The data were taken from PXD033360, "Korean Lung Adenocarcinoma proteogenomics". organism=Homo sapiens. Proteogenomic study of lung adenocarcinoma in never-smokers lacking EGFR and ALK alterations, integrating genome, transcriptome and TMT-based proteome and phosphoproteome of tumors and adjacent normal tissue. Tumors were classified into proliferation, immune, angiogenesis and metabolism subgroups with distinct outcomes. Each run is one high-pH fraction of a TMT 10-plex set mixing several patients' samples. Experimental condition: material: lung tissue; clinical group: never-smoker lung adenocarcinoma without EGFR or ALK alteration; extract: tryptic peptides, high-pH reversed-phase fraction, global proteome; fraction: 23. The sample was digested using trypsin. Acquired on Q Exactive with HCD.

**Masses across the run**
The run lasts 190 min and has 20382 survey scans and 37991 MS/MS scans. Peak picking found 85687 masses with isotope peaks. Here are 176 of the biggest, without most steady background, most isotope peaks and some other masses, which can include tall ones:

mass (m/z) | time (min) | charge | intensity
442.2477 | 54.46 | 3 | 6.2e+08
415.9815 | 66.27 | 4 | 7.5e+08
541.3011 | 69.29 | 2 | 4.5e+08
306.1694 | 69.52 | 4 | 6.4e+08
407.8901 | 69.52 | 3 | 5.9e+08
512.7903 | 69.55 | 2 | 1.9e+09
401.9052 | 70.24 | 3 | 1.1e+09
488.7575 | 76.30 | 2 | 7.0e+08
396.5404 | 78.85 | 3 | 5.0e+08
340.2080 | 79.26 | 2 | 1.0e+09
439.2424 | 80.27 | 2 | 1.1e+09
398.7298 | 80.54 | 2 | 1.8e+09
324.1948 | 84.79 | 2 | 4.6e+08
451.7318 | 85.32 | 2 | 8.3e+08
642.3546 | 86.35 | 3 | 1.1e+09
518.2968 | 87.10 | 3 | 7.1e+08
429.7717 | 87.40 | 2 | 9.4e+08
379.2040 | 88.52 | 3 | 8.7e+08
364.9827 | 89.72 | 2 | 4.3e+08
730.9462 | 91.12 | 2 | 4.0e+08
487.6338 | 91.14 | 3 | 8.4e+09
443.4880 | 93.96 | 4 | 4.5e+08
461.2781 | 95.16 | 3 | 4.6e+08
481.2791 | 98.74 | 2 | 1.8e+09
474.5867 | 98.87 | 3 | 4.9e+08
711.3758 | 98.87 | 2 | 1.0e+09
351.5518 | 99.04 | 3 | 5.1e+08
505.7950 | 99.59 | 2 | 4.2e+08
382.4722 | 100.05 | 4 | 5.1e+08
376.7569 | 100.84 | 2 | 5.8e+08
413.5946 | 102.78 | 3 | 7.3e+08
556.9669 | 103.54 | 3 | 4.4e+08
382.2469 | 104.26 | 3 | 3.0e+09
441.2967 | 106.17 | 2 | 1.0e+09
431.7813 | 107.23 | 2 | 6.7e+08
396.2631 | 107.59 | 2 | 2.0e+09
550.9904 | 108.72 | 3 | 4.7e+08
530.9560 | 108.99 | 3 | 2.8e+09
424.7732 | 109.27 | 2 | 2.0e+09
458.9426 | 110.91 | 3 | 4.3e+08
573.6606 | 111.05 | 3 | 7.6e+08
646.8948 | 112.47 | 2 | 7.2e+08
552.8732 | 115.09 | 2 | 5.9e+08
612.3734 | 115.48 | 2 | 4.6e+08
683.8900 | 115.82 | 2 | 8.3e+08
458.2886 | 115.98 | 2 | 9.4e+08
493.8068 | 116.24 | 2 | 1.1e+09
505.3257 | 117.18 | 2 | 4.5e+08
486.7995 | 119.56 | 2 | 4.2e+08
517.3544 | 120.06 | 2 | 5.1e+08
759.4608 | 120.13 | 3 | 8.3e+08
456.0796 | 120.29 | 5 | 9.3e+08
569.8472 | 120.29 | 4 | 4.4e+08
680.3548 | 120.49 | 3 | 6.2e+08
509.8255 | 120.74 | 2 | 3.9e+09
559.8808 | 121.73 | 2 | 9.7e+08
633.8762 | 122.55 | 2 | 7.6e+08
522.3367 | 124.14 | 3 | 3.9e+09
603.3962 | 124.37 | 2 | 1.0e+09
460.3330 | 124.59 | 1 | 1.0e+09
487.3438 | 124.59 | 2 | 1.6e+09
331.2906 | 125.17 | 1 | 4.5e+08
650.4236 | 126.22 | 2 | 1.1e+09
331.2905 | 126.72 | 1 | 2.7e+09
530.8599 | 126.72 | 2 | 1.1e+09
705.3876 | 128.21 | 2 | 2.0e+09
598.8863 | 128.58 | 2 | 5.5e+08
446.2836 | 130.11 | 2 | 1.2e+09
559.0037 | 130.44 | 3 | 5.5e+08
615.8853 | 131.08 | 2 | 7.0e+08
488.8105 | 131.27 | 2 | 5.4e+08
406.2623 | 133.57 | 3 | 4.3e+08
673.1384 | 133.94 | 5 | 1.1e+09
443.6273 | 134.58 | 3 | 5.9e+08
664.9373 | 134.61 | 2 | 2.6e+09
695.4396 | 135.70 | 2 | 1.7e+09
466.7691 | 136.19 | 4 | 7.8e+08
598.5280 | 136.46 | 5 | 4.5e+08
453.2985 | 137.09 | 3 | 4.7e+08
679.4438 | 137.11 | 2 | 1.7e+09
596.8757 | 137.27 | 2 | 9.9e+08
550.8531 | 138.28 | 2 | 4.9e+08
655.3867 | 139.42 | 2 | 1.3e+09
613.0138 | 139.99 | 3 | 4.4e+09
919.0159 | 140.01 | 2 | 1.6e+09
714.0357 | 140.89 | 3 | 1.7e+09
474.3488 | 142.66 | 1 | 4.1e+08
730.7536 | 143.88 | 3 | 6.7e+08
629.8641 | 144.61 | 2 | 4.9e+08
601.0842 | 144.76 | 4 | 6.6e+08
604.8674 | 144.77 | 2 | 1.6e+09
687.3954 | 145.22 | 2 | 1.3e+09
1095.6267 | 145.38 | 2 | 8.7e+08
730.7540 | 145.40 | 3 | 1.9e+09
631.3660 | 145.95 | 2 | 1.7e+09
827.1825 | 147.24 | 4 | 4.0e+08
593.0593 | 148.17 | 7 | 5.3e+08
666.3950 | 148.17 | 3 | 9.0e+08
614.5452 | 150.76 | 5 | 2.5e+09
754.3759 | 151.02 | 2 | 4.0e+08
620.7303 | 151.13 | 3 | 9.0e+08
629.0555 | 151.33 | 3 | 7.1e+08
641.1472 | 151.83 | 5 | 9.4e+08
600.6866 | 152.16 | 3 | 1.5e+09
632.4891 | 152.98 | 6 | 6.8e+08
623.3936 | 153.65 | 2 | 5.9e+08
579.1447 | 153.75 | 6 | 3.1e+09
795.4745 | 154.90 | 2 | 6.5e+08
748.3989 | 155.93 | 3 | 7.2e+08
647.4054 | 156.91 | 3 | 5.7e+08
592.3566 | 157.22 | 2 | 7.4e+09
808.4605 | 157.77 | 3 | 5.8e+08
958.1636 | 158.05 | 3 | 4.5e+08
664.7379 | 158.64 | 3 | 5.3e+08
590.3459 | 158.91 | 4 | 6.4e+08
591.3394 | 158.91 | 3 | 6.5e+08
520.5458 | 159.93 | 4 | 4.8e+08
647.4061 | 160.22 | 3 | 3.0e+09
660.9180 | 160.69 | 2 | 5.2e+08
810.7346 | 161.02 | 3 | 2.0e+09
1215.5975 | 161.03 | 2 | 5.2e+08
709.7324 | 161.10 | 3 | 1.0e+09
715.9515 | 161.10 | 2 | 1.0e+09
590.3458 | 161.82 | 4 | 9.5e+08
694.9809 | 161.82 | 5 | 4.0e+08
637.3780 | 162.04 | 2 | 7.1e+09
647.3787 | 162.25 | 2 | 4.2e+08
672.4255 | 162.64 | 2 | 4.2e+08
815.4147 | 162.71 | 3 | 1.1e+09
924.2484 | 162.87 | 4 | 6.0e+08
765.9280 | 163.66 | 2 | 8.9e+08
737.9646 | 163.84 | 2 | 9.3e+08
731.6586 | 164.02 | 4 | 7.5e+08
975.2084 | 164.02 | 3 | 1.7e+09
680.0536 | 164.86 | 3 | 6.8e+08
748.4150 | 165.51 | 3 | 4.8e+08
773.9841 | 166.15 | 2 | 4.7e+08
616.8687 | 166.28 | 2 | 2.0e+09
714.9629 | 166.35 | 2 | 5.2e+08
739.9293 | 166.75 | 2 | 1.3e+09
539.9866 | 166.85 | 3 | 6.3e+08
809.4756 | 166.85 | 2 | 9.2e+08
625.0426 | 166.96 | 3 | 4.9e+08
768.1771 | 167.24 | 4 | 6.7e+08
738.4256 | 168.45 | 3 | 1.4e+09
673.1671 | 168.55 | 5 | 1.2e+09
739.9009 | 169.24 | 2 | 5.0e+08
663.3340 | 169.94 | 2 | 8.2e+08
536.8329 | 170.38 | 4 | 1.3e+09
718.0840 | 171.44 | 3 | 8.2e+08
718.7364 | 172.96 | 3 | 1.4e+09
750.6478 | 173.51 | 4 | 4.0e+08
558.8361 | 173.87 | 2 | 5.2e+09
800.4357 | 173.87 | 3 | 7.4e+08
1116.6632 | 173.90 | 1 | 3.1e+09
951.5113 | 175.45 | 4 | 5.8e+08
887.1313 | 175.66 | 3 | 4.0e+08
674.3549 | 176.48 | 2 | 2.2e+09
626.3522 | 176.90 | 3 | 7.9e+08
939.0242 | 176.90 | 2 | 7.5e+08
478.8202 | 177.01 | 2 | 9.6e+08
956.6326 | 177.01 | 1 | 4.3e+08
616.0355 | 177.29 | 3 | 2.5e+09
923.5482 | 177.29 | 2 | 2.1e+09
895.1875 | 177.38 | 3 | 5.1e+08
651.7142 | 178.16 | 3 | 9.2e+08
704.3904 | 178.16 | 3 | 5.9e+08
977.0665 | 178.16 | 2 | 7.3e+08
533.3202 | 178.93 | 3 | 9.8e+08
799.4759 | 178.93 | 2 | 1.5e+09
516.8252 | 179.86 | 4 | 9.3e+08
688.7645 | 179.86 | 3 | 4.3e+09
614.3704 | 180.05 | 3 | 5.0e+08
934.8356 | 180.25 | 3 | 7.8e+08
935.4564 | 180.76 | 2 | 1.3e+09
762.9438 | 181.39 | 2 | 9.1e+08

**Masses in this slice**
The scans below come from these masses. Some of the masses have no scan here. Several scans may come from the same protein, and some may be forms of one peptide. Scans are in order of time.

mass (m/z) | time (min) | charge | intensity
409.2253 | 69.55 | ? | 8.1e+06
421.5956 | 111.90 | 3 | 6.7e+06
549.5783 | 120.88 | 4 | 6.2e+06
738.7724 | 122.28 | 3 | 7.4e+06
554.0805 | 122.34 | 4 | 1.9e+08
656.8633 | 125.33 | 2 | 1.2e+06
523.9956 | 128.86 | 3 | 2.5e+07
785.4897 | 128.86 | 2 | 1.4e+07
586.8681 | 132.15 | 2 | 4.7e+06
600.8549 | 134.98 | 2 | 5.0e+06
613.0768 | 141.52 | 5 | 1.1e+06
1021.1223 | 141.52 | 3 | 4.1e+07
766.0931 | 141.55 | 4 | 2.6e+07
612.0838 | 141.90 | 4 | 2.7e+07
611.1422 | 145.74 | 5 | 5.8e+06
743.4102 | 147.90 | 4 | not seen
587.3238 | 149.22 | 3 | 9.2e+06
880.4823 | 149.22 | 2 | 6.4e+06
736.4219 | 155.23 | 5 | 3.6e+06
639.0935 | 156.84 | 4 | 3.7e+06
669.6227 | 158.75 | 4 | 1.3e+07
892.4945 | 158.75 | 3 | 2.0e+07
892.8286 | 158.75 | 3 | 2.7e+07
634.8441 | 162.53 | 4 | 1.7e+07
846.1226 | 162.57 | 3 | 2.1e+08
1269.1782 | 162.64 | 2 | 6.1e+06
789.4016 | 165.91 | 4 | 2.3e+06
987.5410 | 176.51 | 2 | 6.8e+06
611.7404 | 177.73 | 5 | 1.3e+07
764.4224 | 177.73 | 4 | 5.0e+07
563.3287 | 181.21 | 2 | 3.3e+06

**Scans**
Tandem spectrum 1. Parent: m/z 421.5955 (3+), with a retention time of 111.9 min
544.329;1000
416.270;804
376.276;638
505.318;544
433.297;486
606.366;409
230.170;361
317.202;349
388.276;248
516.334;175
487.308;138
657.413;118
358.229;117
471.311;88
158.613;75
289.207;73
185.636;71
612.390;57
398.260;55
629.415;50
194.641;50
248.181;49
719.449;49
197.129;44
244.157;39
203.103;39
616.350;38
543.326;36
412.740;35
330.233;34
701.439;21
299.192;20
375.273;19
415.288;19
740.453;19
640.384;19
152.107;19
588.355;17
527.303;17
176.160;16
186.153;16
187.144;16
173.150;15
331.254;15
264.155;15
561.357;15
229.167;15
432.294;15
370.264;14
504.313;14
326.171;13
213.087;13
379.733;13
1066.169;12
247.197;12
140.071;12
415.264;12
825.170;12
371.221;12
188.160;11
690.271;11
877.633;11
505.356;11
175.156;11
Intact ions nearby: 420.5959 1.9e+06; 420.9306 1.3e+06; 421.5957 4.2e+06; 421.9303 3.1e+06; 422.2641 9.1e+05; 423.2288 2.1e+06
Top candidate: [TMT6plex]-SVQLTEK[TMT6plex] 98%
Protein: Complement C3 (C3, P01024)
Explained peaks:
230.170,cleaved tag
244.157,y2-H2O++
289.207,a1+
317.202,b1+
376.276,y1+
388.276,a2+
398.260,b2-H2O+
416.270,b2+
487.308,y2-H2O+
505.318,y2+
516.334,a3+
527.303,b3-NH3+
544.329,b3+
588.355,y3-H2O+
606.366,y3+
629.415,a4+
640.384,b4-NH3+
657.413,b4+
701.439,y4-H2O+
719.449,y4+
740.453,b5-H2O+

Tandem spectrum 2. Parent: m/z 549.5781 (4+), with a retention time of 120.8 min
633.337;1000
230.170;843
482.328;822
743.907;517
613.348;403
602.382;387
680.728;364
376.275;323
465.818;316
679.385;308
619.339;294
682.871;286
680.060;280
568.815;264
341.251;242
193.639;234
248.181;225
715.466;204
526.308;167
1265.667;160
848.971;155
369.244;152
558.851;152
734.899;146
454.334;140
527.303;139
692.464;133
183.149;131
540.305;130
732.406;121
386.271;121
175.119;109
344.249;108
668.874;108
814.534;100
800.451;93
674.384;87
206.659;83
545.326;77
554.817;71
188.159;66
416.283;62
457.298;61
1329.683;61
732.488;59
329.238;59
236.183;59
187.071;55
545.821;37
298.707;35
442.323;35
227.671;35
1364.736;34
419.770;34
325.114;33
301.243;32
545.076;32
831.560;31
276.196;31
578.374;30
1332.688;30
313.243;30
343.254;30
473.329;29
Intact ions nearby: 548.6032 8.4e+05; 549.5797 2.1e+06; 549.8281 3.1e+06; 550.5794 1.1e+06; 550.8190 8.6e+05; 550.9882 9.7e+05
Top candidate: [TMT6plex]-RIPIED[Dehydrated]GSGEVVLSRK[TMT6plex] 85%
Protein: Complement C3 (C3, P01024)
Explained peaks:
187.071,int GE
193.639,b1++
230.170,cleaved tag
298.707,b3++
376.275,y1+
386.271,b1+
416.283,y5++
419.770,b5++
465.818,y6++
482.328,b2-NH3+
540.305,b8++
545.076,prec-H2O++++
545.326,prec-NH3++++
558.851,y8++
568.815,b9++
602.382,y3-NH3+
633.337,b10++
679.385,y11++
682.871,b11++
692.464,b4-NH3+
715.466,y4-NH3+
732.406,b12++
732.488,y4+
734.899,y12-H2O++
743.907,y12++
800.451,y13++
814.534,y5-NH3+
831.560,y5+
848.971,y14++
1265.667,b10+
1364.736,b11+

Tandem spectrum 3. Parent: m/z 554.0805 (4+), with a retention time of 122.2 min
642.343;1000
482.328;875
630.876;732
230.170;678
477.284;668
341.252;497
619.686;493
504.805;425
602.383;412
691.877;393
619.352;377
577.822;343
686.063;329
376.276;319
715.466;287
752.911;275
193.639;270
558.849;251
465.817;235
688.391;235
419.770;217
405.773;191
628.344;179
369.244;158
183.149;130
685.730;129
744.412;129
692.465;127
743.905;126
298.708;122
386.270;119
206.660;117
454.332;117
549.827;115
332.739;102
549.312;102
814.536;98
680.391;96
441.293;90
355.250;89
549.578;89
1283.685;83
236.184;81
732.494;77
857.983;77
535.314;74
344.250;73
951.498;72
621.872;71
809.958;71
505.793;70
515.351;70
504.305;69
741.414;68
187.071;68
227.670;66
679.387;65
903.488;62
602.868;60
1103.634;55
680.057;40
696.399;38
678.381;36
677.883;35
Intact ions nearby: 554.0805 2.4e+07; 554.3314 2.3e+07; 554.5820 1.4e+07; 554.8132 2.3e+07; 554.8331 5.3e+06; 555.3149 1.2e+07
Against scan 2, the neutral mass is about 18.01 Da heavier. Recurring here: that scan's b1+, b1++, b3++, b5++, y1+, y4+, y6++ and y8++. Shifted by that mass, divided by the ion's charge: that scan's b8++ to 549.312, b9++ to 577.822, b10+ to 1283.685, b10++ to 642.343, b11++ to 691.877.
Top candidate: [TMT6plex]-RIPIEDGSGEVVLSRK[TMT6plex] 99%
Protein: Complement C3 (C3, P01024)
Explained peaks:
187.071,int GE
193.639,b1++
230.170,cleaved tag
298.708,b3++
355.250,b4++
376.276,y1+
386.270,b1+
419.770,b5++
465.817,y6++
477.284,b6++
482.328,b2-NH3+
505.793,b7++
515.351,y2-NH3+
549.312,b8++
549.578,prec-H2O++++
549.827,prec-NH3++++
558.849,y8++
577.822,b9++
602.383,y3-NH3+
621.872,y10-H2O++
630.876,y10++
642.343,b10++
679.387,y11-H2O++
688.391,y11++
691.877,b11++
692.465,b4-NH3+
715.466,y4-NH3+
732.494,y4+
741.414,b12++
743.905,y12-H2O++
744.412,y12-H2O++ M+1
752.911,y12++
814.536,y5-NH3+
857.983,y14++
1283.685,b10+

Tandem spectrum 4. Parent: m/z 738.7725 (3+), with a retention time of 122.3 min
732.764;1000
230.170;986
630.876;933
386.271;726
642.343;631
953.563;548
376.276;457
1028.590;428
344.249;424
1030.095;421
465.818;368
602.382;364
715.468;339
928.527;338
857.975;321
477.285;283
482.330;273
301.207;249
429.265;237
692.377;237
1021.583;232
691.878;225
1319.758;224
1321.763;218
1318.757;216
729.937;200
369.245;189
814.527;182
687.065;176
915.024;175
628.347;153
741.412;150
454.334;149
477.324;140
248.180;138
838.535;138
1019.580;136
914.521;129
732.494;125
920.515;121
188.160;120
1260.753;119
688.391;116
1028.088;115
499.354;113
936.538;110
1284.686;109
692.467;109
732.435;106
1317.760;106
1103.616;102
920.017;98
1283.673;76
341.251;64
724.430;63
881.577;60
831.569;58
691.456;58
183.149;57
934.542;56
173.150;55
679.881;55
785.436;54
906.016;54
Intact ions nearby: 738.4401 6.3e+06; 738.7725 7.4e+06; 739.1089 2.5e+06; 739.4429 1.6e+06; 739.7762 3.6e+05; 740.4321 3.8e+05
Top candidate: [TMT6plex]-RIPIEDGSGEVVLSRK[TMT6plex] picked at isotope +1 99%
Protein: Complement C3 (C3, P01024)
Explained peaks:
230.170,cleaved tag
376.276,y1+
386.271,b1+
465.818,y6++
477.285,b6++
482.330,b2-NH3+
499.354,b2+
602.382,y3-NH3+
630.876,y10++
642.343,b10++
679.881,y11-NH3++
688.391,y11++
691.878,b11++
692.377,b11++ M+1
692.467,b4-NH3+
715.468,y4-NH3+
732.435,prec-H2O+++
732.494,y4+
732.764,prec-NH3+++
741.412,b12++
814.527,y5-NH3+
831.569,y5+
838.535,b5+
857.975,y14++
906.016,y15-NH3++
914.521,y15++
915.024,y15++ M+1
936.538,b6-NH3+
953.563,b6+
1260.753,y10+
1283.673,b10+
1284.686,b10+ M+1

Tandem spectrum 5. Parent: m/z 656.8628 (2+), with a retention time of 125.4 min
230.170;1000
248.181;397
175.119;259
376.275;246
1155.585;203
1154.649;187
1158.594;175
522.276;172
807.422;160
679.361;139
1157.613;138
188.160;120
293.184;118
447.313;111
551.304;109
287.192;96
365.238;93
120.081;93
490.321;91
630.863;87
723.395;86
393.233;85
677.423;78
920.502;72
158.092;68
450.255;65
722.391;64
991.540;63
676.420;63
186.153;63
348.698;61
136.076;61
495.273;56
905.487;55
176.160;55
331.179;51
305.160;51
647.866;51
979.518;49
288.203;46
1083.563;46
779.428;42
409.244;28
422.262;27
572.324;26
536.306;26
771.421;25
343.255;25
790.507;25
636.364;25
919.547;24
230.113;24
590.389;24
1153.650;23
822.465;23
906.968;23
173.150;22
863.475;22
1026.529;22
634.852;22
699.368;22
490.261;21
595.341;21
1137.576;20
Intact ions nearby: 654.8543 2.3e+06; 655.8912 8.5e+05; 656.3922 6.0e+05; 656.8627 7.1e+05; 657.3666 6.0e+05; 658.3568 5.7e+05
Top candidate: [TMT6plex]-GYTQQLAFR 99%
Protein: Complement C3 (C3, P01024)
Explained peaks:
120.081,imm(F)
136.076,imm(Y)
158.092,y1-NH3+
175.119,y1+
230.170,cleaved tag
287.192,b1+
305.160,y2-NH3+
422.262,a2+
450.255,b2+
551.304,b3+
647.866,prec-H2O++
679.361,b4+
779.428,a5+
807.422,b5+
863.475,y7+
920.502,b6+
991.540,b7+
1026.529,y8+

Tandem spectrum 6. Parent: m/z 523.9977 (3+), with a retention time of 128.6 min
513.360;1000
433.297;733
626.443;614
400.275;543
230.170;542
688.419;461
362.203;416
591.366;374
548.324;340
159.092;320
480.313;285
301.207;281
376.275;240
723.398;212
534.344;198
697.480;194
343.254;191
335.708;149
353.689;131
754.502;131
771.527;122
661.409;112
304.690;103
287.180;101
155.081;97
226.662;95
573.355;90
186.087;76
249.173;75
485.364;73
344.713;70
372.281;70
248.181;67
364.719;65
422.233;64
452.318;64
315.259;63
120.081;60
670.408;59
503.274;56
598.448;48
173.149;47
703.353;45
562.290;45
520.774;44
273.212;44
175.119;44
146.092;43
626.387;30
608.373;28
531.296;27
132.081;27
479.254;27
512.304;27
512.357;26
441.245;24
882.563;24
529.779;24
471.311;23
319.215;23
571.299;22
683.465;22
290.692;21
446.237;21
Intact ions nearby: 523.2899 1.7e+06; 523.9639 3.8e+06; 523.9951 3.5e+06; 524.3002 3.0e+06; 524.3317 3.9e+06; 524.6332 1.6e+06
Top candidate: [TMT6plex]-AVLIAGQPGTGK[TMT6plex] 99%
Protein: RuvB-like 2 (RUVBL2, Q9Y230)
Explained peaks:
155.081,int PG
186.087,int GQ
230.170,cleaved tag
273.212,a1+
287.180,y4-H2O++
301.207,b1+
335.708,y5-H2O++
344.713,y5++
372.281,a2+
376.275,y1+
400.275,b2+
433.297,y2+
485.364,a3+
513.360,b3+
534.344,y3+
573.355,y4-H2O+
591.366,y4+
598.448,a4+
626.387,y11-H2O++
626.443,b4+
670.408,y5-H2O+
688.419,y5+
697.480,b5+
754.502,b6+
882.563,b7+

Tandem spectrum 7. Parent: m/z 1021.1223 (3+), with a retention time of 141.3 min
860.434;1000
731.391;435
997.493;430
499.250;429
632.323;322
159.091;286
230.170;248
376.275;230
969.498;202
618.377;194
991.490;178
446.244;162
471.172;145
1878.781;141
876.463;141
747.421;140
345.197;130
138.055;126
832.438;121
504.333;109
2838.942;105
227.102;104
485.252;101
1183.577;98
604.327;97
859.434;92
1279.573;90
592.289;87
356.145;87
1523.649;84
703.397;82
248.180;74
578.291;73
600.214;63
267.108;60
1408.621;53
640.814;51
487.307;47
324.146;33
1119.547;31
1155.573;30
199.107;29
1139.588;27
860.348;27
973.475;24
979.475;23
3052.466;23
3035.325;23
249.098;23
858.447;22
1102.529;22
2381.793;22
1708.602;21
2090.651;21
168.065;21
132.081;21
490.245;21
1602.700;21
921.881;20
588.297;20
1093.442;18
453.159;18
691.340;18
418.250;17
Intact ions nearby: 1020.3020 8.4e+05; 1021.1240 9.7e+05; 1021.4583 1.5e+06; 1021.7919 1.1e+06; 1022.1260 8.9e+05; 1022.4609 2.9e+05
Top candidate: [TMT6plex]-DTWVEHWPEEDEC[Carbamidomethyl]QDEENQK[TMT6plex] 99%
Protein: Complement C3 (C3, P01024)
Explained peaks:
159.091,imm(W)
199.107,int PE-CO
227.102,int PE
230.170,cleaved tag
249.098,int EH-H2O
267.108,int EH
324.146,int HW
345.197,b1+
356.145,int PEE
376.275,y1+
418.250,a2+
446.244,b2+
471.172,int PEED
487.307,y2-NH3+
490.245,b6-H2O++
499.250,b6++
504.333,y2+
592.289,b7++
600.214,int PEEDE
604.327,a3+
618.377,y3+
632.323,b3+
640.814,b8++
703.397,a4+
731.391,b4+
747.421,y4+
832.438,a5+
858.447,y5-H2O+
859.434,y5-NH3+
860.434,b5+
876.463,y5+
969.498,a6+
973.475,y6-H2O+
979.475,b6-H2O+
991.490,y6+
997.493,b6+
1093.442,b15++
1102.529,y7-NH3+
1119.547,y7+
1155.573,a7+
1183.577,b7+
1279.573,y8+
1408.621,y9+
1523.649,y10+
1878.781,y13+

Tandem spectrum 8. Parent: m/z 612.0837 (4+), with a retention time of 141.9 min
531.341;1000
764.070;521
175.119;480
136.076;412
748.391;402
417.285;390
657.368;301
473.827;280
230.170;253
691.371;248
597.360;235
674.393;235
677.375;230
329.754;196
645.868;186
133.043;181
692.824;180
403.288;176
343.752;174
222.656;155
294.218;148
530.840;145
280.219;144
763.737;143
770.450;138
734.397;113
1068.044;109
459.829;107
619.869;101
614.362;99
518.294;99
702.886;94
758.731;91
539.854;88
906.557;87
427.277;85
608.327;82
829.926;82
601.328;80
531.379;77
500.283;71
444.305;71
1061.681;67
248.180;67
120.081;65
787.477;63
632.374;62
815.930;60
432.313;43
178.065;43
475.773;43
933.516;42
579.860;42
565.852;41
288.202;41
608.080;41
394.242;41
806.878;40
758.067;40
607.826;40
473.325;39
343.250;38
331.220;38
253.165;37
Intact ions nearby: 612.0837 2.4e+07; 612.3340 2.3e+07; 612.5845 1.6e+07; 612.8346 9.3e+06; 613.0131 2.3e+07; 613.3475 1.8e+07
Top candidate: [TMT6plex]-K[TMT6plex]VFLDC[Carbamidomethyl]C[Carbamidomethyl]NYITELRR 99%
Protein: Complement C3 (C3, P01024)
Explained peaks:
120.081,imm(F)
133.043,imm(C(cam))
136.076,imm(Y)
175.119,y1+
222.656,y3++
230.170,cleaved tag
294.218,b1++
331.220,y2+
343.752,b2++
394.242,y6++
417.285,b3++
427.277,y3-NH3+
444.305,y3+
473.827,b4++
475.773,y7++
500.283,int TELR
531.341,b5++
607.826,prec-NH3++++
608.080,prec-NH3++++ M+1
608.327,prec-NH3++++ M+2
657.368,y5-NH3+
674.393,y5+
691.371,b7++
692.824,y10++
748.391,b8++
770.450,y6-NH3+
787.477,y6+
806.878,y12++
829.926,b9++
933.516,y7-NH3+
1061.681,b5+

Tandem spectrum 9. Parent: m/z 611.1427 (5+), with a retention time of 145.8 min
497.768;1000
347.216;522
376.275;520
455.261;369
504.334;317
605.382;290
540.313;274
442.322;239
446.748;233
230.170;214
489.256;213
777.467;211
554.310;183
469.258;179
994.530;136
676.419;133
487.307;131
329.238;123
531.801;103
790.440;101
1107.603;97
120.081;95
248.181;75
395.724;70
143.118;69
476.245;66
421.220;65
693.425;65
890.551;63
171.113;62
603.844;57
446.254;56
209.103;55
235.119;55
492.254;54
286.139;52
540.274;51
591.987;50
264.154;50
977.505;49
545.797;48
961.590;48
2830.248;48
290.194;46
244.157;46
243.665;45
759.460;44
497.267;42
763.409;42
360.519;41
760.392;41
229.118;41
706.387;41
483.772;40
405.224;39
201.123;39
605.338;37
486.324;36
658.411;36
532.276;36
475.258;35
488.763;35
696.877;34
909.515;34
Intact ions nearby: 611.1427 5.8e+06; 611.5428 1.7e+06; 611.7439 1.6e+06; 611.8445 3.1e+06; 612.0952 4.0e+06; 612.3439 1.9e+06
Top candidate: [TMT6plex]-VIHD[Dehydrated]NFGIVEGLM[Oxidation]TTVHAITATQK[TMT6plex] 80% or [TMT6plex]-VIHND[Dehydrated]FGIVEGLM[Oxidation]TTVHAITATQK[TMT6plex] 5%
Two adjacent residues could be the other way round.
Protein: Glyceraldehyde-3-phosphate dehydrogenase (GAPDH, P04406), if the peptide is right
Explained peaks (first sequence):
120.081,imm(F)
143.118,int GI-CO
171.113,int GI
201.123,int TV
209.103,int HA
229.118,int VE
230.170,cleaved tag
244.157,y2-NH3++
286.139,int VEG
290.194,b3++
329.238,b1+
376.275,y1+
395.724,b5++
442.322,b2+
469.258,b6++
486.324,y2-H2O+
487.307,y2-NH3+
488.763,b7-H2O++
489.256,b7-NH3++
497.768,b7++
504.334,y2+
545.797,b8-NH3++
554.310,b8++
603.844,b9++
605.382,y3+
658.411,y4-H2O+
676.419,y4+
696.877,b11++
759.460,y5-H2O+
777.467,y5+
790.440,b5+
890.551,y6+
961.590,y7+
994.530,b7+

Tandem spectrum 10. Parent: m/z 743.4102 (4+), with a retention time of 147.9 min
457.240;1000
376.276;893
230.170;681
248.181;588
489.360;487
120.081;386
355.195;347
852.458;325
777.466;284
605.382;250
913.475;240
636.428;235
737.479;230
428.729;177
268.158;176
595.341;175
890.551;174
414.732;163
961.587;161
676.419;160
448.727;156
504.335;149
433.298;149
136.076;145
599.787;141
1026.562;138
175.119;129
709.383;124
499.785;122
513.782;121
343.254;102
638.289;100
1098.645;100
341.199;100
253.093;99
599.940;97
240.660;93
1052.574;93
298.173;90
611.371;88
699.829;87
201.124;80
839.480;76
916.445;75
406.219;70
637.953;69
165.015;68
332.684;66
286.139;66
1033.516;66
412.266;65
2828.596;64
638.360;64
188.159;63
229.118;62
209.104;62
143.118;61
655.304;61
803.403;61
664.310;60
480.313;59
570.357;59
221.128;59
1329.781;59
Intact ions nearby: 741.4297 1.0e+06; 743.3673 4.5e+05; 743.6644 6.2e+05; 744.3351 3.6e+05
Top candidate: [TMT6plex]-IHDNFGIVEGLM[Oxidation]TTVHAITATQK[TMT6plex] 99%
Protein: Glyceraldehyde-3-phosphate dehydrogenase (GAPDH, P04406)
Explained peaks:
120.081,imm(F)
201.124,int TV
209.104,int HA
229.118,int VE
230.170,cleaved tag
240.660,b2++
253.093,int HD
286.139,int VEG
298.173,b3++
343.254,b1+
355.195,b4++
376.276,y1+
428.729,b5++
448.727,b6-NH3++
457.240,b6++
480.313,b2+
504.335,y2+
513.782,b7++
595.341,b3+
605.382,y3+
676.419,y4+
709.383,b4+
777.466,y5+
890.551,y6+
913.475,b6+
961.587,y7+
1026.562,b7+
1098.645,y8+

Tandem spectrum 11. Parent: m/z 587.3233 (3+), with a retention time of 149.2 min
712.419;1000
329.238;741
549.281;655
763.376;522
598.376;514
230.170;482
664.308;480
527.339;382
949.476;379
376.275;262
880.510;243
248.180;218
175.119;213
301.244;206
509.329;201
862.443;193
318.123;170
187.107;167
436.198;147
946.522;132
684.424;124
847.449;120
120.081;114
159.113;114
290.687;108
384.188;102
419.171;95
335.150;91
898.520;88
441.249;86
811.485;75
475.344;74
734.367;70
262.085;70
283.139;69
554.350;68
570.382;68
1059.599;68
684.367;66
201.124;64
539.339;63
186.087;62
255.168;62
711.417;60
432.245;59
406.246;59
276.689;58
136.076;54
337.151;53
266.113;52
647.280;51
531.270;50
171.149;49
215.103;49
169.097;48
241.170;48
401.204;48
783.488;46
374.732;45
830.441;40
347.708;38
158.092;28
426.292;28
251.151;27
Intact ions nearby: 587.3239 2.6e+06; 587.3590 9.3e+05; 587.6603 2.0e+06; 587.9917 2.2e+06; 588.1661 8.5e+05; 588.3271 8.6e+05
Top candidate: [TMT6plex]-VPTANVSVVDLTC[Carbamidomethyl]R 99%
Protein: Glyceraldehyde-3-phosphate dehydrogenase (GAPDH, P04406)
Explained peaks:
158.092,y1-NH3+
159.113,int VS-CO
169.097,int VS-H2O
175.119,y1+
186.087,int AN
187.107,int VS
215.103,int VD
230.170,cleaved tag
262.085,int TC[Carbamidomethyl]
301.244,a1+
318.123,y2-NH3+
329.238,b1+
335.150,y2+
384.188,int PTAN
401.204,int SVVD
419.171,y3-NH3+
426.292,b2+
436.198,y3+
509.329,b3-H2O+
527.339,b3+
531.270,y4-H2O+
549.281,y4+
570.382,a4+
598.376,b4+
647.280,y5-NH3+
664.308,y5+
684.424,a5+
712.419,b5+
763.376,y6+
783.488,a6+
811.485,b6+
862.443,y7+
880.510,b7-H2O+
898.520,b7+
949.476,y8+

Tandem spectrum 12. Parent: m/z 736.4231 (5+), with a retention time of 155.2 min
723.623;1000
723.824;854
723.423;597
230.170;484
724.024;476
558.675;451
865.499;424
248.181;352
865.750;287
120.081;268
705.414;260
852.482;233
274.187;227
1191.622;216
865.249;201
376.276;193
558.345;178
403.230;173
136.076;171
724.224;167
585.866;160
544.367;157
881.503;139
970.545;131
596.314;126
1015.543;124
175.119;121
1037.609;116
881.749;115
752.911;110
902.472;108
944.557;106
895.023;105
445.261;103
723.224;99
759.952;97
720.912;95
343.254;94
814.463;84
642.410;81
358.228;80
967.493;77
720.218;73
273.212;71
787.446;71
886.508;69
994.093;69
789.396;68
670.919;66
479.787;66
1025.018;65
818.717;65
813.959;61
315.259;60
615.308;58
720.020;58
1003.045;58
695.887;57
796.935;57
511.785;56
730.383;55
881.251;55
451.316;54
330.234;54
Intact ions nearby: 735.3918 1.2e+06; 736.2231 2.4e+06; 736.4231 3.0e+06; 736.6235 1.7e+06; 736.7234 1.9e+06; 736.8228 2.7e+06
Top candidate: [TMT6plex]-LTGM[Oxidation]AFRVPTANVSVVDLTC[Carbamidomethyl]RLEK[TMT6plex]PAK[TMT6plex] picked at isotope +1 90%
Protein: Glyceraldehyde-3-phosphate dehydrogenase (GAPDH, P04406)
Explained peaks:
120.081,imm(F)
230.170,cleaved tag
315.259,a1+
343.254,b1+
376.276,y1+
451.316,y4++
511.785,b7++
544.367,y3+
558.675,y10+++
695.887,b11++
723.423,prec-CH4SO^5
723.623,prec-CH4SO^5 M+1
723.824,prec-CH4SO^5 M+2
724.024,prec-CH4SO^5 M+3
752.911,b12++
886.508,y11-NH3++
895.023,y11++
944.557,y12++
994.093,y13++
1037.609,y14++

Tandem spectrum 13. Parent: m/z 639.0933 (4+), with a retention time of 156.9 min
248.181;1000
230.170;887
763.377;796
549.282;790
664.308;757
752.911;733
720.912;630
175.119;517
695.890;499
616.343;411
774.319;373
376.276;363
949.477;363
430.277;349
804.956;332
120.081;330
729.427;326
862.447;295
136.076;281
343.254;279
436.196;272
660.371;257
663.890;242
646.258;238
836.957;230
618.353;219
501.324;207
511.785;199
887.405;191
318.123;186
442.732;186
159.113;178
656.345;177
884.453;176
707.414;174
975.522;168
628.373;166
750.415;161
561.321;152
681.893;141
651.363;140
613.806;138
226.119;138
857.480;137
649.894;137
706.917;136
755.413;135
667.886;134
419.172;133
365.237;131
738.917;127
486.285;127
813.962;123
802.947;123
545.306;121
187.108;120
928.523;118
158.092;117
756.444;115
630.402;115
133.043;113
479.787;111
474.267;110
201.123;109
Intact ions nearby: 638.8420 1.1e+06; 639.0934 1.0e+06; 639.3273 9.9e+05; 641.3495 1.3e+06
Top candidate: [TMT6plex]-LTGM[Oxidation]AFRVPTANVSVVDLTC[Carbamidomethyl]R picked at isotope +1 99%
Protein: Glyceraldehyde-3-phosphate dehydrogenase (GAPDH, P04406)
Explained peaks:
120.081,imm(F)
133.043,imm(C(cam))
158.092,y1-NH3+
159.113,int VS-CO
175.119,y1+
187.108,int VS
230.170,cleaved tag
318.123,y2-NH3+
343.254,b1+
419.172,y3-NH3+
436.196,y3+
501.324,b3+
511.785,b7++
549.282,y4+
561.321,b8++
651.363,b10-H2O++
660.371,b10++
664.308,y5+
695.890,b11++
752.911,b12++
763.377,y6+
836.957,b14-H2O++
862.447,y7+
949.477,y8+

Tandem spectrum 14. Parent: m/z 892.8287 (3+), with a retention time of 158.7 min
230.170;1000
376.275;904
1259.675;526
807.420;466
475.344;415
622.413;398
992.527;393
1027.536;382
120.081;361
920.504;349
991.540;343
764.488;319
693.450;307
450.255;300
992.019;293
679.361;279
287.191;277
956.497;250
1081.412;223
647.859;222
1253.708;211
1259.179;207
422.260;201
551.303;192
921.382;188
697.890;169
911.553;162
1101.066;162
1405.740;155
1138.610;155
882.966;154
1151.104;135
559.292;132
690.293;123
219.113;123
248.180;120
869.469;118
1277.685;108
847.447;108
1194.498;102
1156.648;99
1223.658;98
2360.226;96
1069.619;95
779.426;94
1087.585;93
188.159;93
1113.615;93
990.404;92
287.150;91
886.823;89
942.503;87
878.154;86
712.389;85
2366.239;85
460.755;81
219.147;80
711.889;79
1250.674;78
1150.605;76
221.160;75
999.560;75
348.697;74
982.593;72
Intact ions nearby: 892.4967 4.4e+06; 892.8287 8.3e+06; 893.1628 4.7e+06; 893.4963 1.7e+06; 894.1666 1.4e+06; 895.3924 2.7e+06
Top candidate: [TMT6plex]-GYTQQLAFRQPSSAFAAFVK[TMT6plex] picked at isotope +1 99%
Protein: Complement C3 (C3, P01024)
Explained peaks:
120.081,imm(F)
219.113,int AF
230.170,cleaved tag
287.191,b1+
376.275,y1+
422.260,a2+
450.255,b2+
475.344,y2+
551.303,b3+
622.413,y3+
647.859,b9++
679.361,b4+
693.450,y4+
711.889,b10++
712.389,b10++ M+1
764.488,y5+
779.426,a5+
807.420,b5+
847.447,b13++
882.966,b14++
886.823,prec-NH3+++
911.553,y6+
920.504,b6+
956.497,b15++
982.593,y7+
991.540,b7+
992.019,b16++
992.527,b16++ M+1
1027.536,b17++
1069.619,y8+
1101.066,b18++
1113.615,y18++
1138.610,b8+
1150.605,b19++
1151.104,b19++ M+1
1156.648,y9+
1253.708,y10+
1277.685,b9-NH3+
1405.740,b10-NH3+

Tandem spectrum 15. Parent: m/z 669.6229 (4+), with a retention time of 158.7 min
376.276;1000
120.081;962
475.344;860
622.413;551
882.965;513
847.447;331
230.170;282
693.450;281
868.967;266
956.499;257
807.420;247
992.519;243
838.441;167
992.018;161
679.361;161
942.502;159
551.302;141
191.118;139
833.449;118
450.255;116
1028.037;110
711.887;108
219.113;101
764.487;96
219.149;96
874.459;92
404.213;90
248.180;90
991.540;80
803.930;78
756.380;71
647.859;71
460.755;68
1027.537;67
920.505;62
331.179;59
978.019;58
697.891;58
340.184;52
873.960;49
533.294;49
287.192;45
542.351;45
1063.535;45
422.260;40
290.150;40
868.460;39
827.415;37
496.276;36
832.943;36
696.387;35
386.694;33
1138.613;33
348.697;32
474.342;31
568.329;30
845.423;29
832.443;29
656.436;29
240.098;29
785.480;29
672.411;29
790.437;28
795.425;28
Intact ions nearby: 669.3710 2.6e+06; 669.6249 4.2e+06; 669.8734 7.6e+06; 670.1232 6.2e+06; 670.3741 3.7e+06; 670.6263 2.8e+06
Against scan 5, this peptide measures about 1362.75 Da heavier. The peaks in common include that scan's b1+, b2+, b3+, b4+, b5+, b6+ and b7+.
Top candidate: [TMT6plex]-GYTQQLAFRQPSSAFAAFVK[TMT6plex] 99%
Protein: Complement C3 (C3, P01024)
Explained peaks:
120.081,imm(F)
191.118,int AF-CO
219.113,int AF
230.170,cleaved tag
287.192,b1+
290.150,int AFA
376.276,y1+
422.260,a2+
450.255,b2+
475.344,y2+
533.294,b3-H2O+
551.302,b3+
622.413,y3+
647.859,b9++
679.361,b4+
693.450,y4+
711.887,b10++
764.487,y5+
803.930,b12++
807.420,b5+
838.441,b13-H2O++
847.447,b13++
873.960,b14-H2O++
874.459,b14-NH3++
882.965,b14++
920.505,b6+
956.499,b15++
991.540,b7+
992.018,b16++
992.519,b16++ M+1
1027.537,b17++
1028.037,b17++ M+1
1138.613,b8+

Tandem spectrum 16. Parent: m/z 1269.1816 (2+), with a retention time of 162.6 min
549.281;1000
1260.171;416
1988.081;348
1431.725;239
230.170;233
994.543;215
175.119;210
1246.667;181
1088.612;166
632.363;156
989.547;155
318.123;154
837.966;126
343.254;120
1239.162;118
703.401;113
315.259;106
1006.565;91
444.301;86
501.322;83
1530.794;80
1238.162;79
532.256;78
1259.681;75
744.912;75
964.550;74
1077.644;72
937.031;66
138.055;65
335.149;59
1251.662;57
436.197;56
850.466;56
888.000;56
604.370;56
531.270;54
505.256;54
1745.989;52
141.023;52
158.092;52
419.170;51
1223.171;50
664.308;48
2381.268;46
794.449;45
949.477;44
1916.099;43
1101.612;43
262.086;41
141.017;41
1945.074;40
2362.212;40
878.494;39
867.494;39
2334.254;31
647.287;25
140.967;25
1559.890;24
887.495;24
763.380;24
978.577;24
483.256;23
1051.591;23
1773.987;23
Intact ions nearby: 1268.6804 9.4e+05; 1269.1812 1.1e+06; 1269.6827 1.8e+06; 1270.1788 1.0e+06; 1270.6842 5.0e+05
Top candidate: [TMT6plex]-LTGMAFRVPTANVSVVDLTC[Carbamidomethyl]R picked at isotope +1 99%
Protein: Glyceraldehyde-3-phosphate dehydrogenase (GAPDH, P04406)
Explained peaks:
158.092,y1-NH3+
175.119,y1+
230.170,cleaved tag
262.086,int TC[Carbamidomethyl]
315.259,a1+
318.123,y2-NH3+
335.149,y2+
343.254,b1+
419.170,y3-NH3+
436.197,y3+
444.301,b2+
483.256,int PTANV
501.322,b3+
531.270,y4-H2O+
532.256,y4-NH3+
549.281,y4+
604.370,a4+
632.363,b4+
647.287,y5-NH3+
664.308,y5+
703.401,b5+
744.912,b12++
763.380,y6+
794.449,b13++
837.966,b14++
850.466,b6+
878.494,b15-H2O++
887.495,b15++
888.000,b15++ M+1
937.031,b16++
949.477,y8+
978.577,a7+
989.547,b7-NH3+
994.543,b17++
1006.565,b7+
1088.612,b8-NH3+
1101.612,b19++
1259.681,prec-H2O++
1260.171,prec-NH3++
1431.725,y13+
1530.794,y14+
1745.989,a15+
1773.987,b15+
1988.081,b17+

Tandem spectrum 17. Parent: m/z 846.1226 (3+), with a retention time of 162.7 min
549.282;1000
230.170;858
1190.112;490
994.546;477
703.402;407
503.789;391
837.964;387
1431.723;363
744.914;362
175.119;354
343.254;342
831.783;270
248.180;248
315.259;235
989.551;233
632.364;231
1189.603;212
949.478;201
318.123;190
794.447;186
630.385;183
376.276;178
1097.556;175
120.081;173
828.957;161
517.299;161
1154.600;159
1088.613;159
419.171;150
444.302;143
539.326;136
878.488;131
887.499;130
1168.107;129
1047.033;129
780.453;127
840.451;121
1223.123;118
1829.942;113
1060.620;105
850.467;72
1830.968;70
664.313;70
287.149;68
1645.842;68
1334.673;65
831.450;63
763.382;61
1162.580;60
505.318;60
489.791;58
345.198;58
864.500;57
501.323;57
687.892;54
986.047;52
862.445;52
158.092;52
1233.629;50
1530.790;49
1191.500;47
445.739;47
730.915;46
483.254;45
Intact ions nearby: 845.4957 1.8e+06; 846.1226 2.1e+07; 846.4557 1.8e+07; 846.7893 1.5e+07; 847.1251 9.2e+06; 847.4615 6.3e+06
Compared with scan 11, this peptide measures about 776.40 Da heavier. The peaks in common include scan 11's y1+, y4+, y5+, y6+, y7+ and y8+.
Top candidate: [TMT6plex]-LTGMAFRVPTANVSVVDLTC[Carbamidomethyl]R 99%
Protein: Glyceraldehyde-3-phosphate dehydrogenase (GAPDH, P04406)
Explained peaks:
120.081,imm(F)
158.092,y1-NH3+
175.119,y1+
230.170,cleaved tag
315.259,a1+
318.123,y2-NH3+
343.254,b1+
419.171,y3-NH3+
444.302,b2+
483.254,int PTANV
501.323,b3+
503.789,b7++
549.282,y4+
632.364,b4+
664.313,y5+
687.892,b11++
703.402,b5+
744.914,b12++
763.382,y6+
794.447,b13++
828.957,b14-H2O++
837.964,b14++
840.451,prec-NH3+++
850.467,b6+
862.445,y7+
878.488,b15-H2O++
887.499,b15++
949.478,y8+
989.551,b7-NH3+
994.546,b17++
1047.033,y19++
1088.613,b8-NH3+
1097.556,y20++
1162.580,y10+
1233.629,y11+
1334.673,y12+
1431.723,y13+
1530.790,y14+

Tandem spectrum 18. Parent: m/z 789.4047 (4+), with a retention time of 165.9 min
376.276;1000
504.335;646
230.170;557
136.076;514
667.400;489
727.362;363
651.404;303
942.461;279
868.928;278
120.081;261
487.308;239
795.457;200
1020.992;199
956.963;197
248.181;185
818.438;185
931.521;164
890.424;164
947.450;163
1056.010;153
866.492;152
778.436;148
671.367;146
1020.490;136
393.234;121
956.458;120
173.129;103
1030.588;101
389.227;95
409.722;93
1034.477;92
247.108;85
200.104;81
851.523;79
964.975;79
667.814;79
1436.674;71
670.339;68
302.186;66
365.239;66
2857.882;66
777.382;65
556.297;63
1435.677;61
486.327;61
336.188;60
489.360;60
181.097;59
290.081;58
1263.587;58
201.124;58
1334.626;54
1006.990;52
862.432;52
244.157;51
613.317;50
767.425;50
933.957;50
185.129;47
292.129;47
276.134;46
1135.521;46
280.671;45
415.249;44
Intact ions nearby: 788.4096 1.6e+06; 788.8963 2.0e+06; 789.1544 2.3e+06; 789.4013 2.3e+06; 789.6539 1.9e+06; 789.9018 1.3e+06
Top candidate: [TMT6plex]-YYGGGYGSTQATFM[Oxidation]VFQALAQYQK[TMT6plex] picked at isotope +1 90%
Protein: Complement C3 (C3, P01024)
Explained peaks:
120.081,imm(F)
136.076,imm(Y)
185.129,int AL
200.104,int QA
230.170,cleaved tag
244.157,y2-NH3++
276.134,int FQ
292.129,int QY
365.239,a1+
376.276,y1+
393.234,b1+
486.327,y2-H2O+
487.308,y2-NH3+
504.335,y2+
556.297,b2+
613.317,b3+
667.400,y3+
670.339,b4+
727.362,b5+
778.436,y4-NH3+
795.457,y4+
862.432,a6+
866.492,y5+
890.424,b6+
947.450,b7+
1034.477,b8+
1135.521,b9+
1263.587,b10+
1334.626,b11+
1435.677,b12+
1436.674,b12+ M+1

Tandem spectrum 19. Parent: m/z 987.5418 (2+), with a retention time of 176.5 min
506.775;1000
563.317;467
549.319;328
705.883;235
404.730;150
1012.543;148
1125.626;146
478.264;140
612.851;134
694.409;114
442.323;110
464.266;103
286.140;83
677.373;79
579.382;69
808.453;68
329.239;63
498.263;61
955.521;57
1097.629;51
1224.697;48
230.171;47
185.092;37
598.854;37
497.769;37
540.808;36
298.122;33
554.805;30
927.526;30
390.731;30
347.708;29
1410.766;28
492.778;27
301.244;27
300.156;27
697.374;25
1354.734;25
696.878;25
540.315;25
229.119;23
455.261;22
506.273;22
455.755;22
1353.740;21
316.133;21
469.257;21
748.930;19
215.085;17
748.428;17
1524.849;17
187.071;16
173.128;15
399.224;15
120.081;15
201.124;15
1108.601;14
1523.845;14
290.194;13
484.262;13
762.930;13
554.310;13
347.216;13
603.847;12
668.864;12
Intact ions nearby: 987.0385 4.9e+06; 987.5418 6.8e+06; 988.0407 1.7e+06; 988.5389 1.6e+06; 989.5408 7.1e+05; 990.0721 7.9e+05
Top candidate: [TMT6plex]-VIHDNFGIVEGLMTTV 90%
Protein: Glyceraldehyde-3-phosphate dehydrogenase (GAPDH, P04406)
Explained peaks:
120.081,imm(F)
187.071,int EG
201.124,y2-H2O+
229.119,int VE
230.171,cleaved tag
286.140,int VEG
300.156,int EGL
301.244,a1+
329.239,b1+
399.224,int GIVE
442.323,b2+
554.310,b8-H2O++
554.805,b8-NH3++
563.317,b8++
579.382,b3+
603.847,b9-H2O++
612.851,b9++
668.864,b10-NH3++
677.373,b10++
694.409,b4+
696.878,b11-H2O++
697.374,b11-NH3++
705.883,b11++
808.453,b5+
927.526,a6+
955.521,b6+
1012.543,b7+
1097.629,a8+
1108.601,b8-NH3+
1125.626,b8+
1224.697,b9+
1353.740,b10+
1354.734,b10+ M+1
1410.766,b11+
1523.845,b12+
1524.849,b12+ M+1

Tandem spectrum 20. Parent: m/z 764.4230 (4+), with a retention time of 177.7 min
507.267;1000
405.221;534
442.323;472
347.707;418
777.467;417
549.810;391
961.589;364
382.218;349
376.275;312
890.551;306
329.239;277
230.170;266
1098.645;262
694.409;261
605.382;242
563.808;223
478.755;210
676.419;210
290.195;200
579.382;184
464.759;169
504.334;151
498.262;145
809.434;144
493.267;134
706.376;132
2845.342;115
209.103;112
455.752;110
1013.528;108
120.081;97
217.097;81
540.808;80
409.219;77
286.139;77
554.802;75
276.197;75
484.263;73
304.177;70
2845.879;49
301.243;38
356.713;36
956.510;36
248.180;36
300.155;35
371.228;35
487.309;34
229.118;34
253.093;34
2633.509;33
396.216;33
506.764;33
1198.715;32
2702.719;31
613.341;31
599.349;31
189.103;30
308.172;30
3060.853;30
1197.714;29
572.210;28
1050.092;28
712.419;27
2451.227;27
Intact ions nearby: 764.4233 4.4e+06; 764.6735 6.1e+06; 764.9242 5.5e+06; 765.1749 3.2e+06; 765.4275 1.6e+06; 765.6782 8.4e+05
Against scan 19, the neutral mass is about 1080.59 Da heavier. The peaks in common include that scan's b1+, b2+, b3+ and b4+.
Top candidate: [TMT6plex]-VIHDN[Deamidated]FGIVEGLMTTVHAITATQK[TMT6plex] 99%
Protein: Glyceraldehyde-3-phosphate dehydrogenase (GAPDH, P04406)
Explained peaks:
120.081,imm(F)
209.103,int HA
229.118,int VE
230.170,cleaved tag
253.093,int HD
286.139,int VEG
290.195,b3++
300.155,int EGL
301.243,a1+
308.172,int VHA
329.239,b1+
347.707,b4++
376.275,y1+
396.216,b5-H2O++
405.221,b5++
409.219,int TVHA
442.323,b2+
478.755,b6++
487.309,y2-NH3+
498.262,b7-H2O++
504.334,y2+
507.267,b7++
554.802,b8-H2O++
563.808,b8++
579.382,b3+
605.382,y3+
613.341,b9++
676.419,y4+
694.409,b4+
706.376,b11++
777.467,y5+
809.434,b5+
890.551,y6+
956.510,b6+
961.589,y7+
1013.528,b7+
1050.092,y18++
1098.645,y8+
1197.714,y9+
1198.715,y9+ M+1

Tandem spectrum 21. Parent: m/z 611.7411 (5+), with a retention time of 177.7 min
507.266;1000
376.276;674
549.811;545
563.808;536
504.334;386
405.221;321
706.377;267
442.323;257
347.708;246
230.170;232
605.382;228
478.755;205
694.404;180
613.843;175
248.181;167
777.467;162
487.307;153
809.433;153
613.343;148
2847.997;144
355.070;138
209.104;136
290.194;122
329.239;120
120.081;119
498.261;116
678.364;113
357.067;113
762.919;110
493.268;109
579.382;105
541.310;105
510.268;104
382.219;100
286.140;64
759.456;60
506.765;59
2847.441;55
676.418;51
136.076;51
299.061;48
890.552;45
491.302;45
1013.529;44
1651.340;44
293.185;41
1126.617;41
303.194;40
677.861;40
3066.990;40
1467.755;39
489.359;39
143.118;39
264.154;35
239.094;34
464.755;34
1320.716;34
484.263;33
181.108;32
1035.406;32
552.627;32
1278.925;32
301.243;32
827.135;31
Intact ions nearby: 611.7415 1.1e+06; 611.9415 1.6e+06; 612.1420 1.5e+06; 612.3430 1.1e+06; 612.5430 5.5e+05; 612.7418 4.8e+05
Same neutral mass as scan 20, at another charge and at about the same time. The peaks in common include scan 20's b9++, b11++, y1+, y2+, y3+, y4+, y5+ and y6+.
Top candidate: [TMT6plex]-VIHDN[Deamidated]FGIVEGLMTTVHAITATQK[TMT6plex] 99%
Protein: Glyceraldehyde-3-phosphate dehydrogenase (GAPDH, P04406)
Explained peaks:
120.081,imm(F)
181.108,int HA-CO
209.104,int HA
230.170,cleaved tag
286.140,int VEG
290.194,b3++
301.243,a1+
303.194,y3++
329.239,b1+
347.708,b4++
376.276,y1+
405.221,b5++
442.323,b2+
478.755,b6++
487.307,y2-NH3+
498.261,b7-H2O++
504.334,y2+
507.266,b7++
541.310,y8-NH3++
563.808,b8++
579.382,b3+
605.382,y3+
613.343,b9++
613.843,b9++ M+1
676.418,y4+
677.861,b10++
694.404,b4+
706.377,b11++
759.456,y5-H2O+
762.919,b12++
777.467,y5+
809.433,b5+
890.552,y6+
1013.529,b7+
1126.617,b8+

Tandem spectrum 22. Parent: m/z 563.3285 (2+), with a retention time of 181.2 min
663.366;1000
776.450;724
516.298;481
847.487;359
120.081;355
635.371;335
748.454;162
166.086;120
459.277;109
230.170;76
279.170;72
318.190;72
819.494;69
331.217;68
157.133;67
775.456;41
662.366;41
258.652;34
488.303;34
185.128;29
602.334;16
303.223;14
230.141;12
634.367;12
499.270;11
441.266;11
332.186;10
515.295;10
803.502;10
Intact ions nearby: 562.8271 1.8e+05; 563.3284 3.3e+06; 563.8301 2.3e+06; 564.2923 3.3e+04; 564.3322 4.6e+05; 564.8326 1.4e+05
Top candidate: [TMT6plex]-TQGFLALF 99%
Protein: RuvB-like 2 (RUVBL2, Q9Y230)
Explained peaks:
120.081,imm(F)
157.133,int LA-CO
166.086,y1+
185.128,int LA
230.170,cleaved tag
279.170,y2+
303.223,a1+
331.217,b1+
441.266,b2-H2O+
459.277,b2+
488.303,a3+
499.270,b3-NH3+
516.298,b3+
635.371,a4+
663.366,b4+
748.454,a5+
776.450,b5+
819.494,a6+
847.487,b6+

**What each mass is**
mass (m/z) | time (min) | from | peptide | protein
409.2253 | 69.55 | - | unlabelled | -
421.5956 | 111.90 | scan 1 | [TMT6plex]-SVQLTEK[TMT6plex] | C3
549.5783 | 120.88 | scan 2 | [TMT6plex]-RIPIED[Dehydrated]GSGEVVLSRK[TMT6plex] | C3
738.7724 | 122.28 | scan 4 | [TMT6plex]-RIPIEDGSGEVVLSRK[TMT6plex] picked at isotope +1 | C3
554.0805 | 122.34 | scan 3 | [TMT6plex]-RIPIEDGSGEVVLSRK[TMT6plex] | C3
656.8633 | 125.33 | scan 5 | [TMT6plex]-GYTQQLAFR | C3
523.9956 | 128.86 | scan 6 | [TMT6plex]-AVLIAGQPGTGK[TMT6plex] | RUVBL2
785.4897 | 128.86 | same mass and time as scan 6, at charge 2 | [TMT6plex]-AVLIAGQPGTGK[TMT6plex] | RUVBL2
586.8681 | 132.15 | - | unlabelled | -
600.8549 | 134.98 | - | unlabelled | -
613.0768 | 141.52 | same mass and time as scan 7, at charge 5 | [TMT6plex]-DTWVEHWPEEDEC[Carbamidomethyl]QDEENQK[TMT6plex] | C3
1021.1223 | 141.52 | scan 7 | [TMT6plex]-DTWVEHWPEEDEC[Carbamidomethyl]QDEENQK[TMT6plex] | C3
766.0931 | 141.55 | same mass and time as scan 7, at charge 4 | [TMT6plex]-DTWVEHWPEEDEC[Carbamidomethyl]QDEENQK[TMT6plex] | C3
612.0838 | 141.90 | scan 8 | [TMT6plex]-K[TMT6plex]VFLDC[Carbamidomethyl]C[Carbamidomethyl]NYITELRR | C3
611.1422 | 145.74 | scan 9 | [TMT6plex]-VIHD[Dehydrated]NFGIVEGLM[Oxidation]TTVHAITATQK[TMT6plex] (uncertain) | GAPDH, if the peptide is right
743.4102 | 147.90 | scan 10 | [TMT6plex]-IHDNFGIVEGLM[Oxidation]TTVHAITATQK[TMT6plex] | GAPDH
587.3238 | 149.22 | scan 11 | [TMT6plex]-VPTANVSVVDLTC[Carbamidomethyl]R | GAPDH
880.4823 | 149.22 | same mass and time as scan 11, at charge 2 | [TMT6plex]-VPTANVSVVDLTC[Carbamidomethyl]R | GAPDH
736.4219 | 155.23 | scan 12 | [TMT6plex]-LTGM[Oxidation]AFRVPTANVSVVDLTC[Carbamidomethyl]RLEK[TMT6plex]PAK[TMT6plex] picked at isotope +1 | GAPDH
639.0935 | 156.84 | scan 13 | [TMT6plex]-LTGM[Oxidation]AFRVPTANVSVVDLTC[Carbamidomethyl]R picked at isotope +1 | GAPDH
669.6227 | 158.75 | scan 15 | [TMT6plex]-GYTQQLAFRQPSSAFAAFVK[TMT6plex] | C3
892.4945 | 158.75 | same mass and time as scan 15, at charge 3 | [TMT6plex]-GYTQQLAFRQPSSAFAAFVK[TMT6plex] | C3
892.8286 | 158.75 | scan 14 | [TMT6plex]-GYTQQLAFRQPSSAFAAFVK[TMT6plex] picked at isotope +1 | C3
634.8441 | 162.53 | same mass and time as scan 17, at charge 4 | [TMT6plex]-LTGMAFRVPTANVSVVDLTC[Carbamidomethyl]R | GAPDH
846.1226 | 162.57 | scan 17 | [TMT6plex]-LTGMAFRVPTANVSVVDLTC[Carbamidomethyl]R | GAPDH
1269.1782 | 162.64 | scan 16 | [TMT6plex]-LTGMAFRVPTANVSVVDLTC[Carbamidomethyl]R picked at isotope +1 | GAPDH
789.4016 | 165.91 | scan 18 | [TMT6plex]-YYGGGYGSTQATFM[Oxidation]VFQALAQYQK[TMT6plex] picked at isotope +1 | C3
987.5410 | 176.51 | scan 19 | [TMT6plex]-VIHDNFGIVEGLMTTV | GAPDH
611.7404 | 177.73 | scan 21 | [TMT6plex]-VIHDN[Deamidated]FGIVEGLMTTVHAITATQK[TMT6plex] | GAPDH
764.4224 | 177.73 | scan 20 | [TMT6plex]-VIHDN[Deamidated]FGIVEGLMTTVHAITATQK[TMT6plex] | GAPDH
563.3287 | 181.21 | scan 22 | [TMT6plex]-TQGFLALF | RUVBL2

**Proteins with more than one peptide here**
- Scans 1, 2, 3, 4, 5, 7, 8, 14, 15 and 18: 7 peptides of Complement C3 (C3, P01024). These scans cover residues 290-305, 672-678, 722-736, 1052-1071, 1261-1284 and 1625-1644 of its 1663 residues.
- Scans 6 and 22: 2 peptides of RuvB-like 2 (RUVBL2, Q9Y230). These scans cover residues 72-83 and 254-261 of its 463 residues.
- Scans 10, 11, 12, 13, 16, 17, 19, 20 and 21: 6 peptides of Glyceraldehyde-3-phosphate dehydrogenase (GAPDH, P04406). These scans cover residues 163-186 and 228-254 of its 335 residues. Scan 9 may belong here too.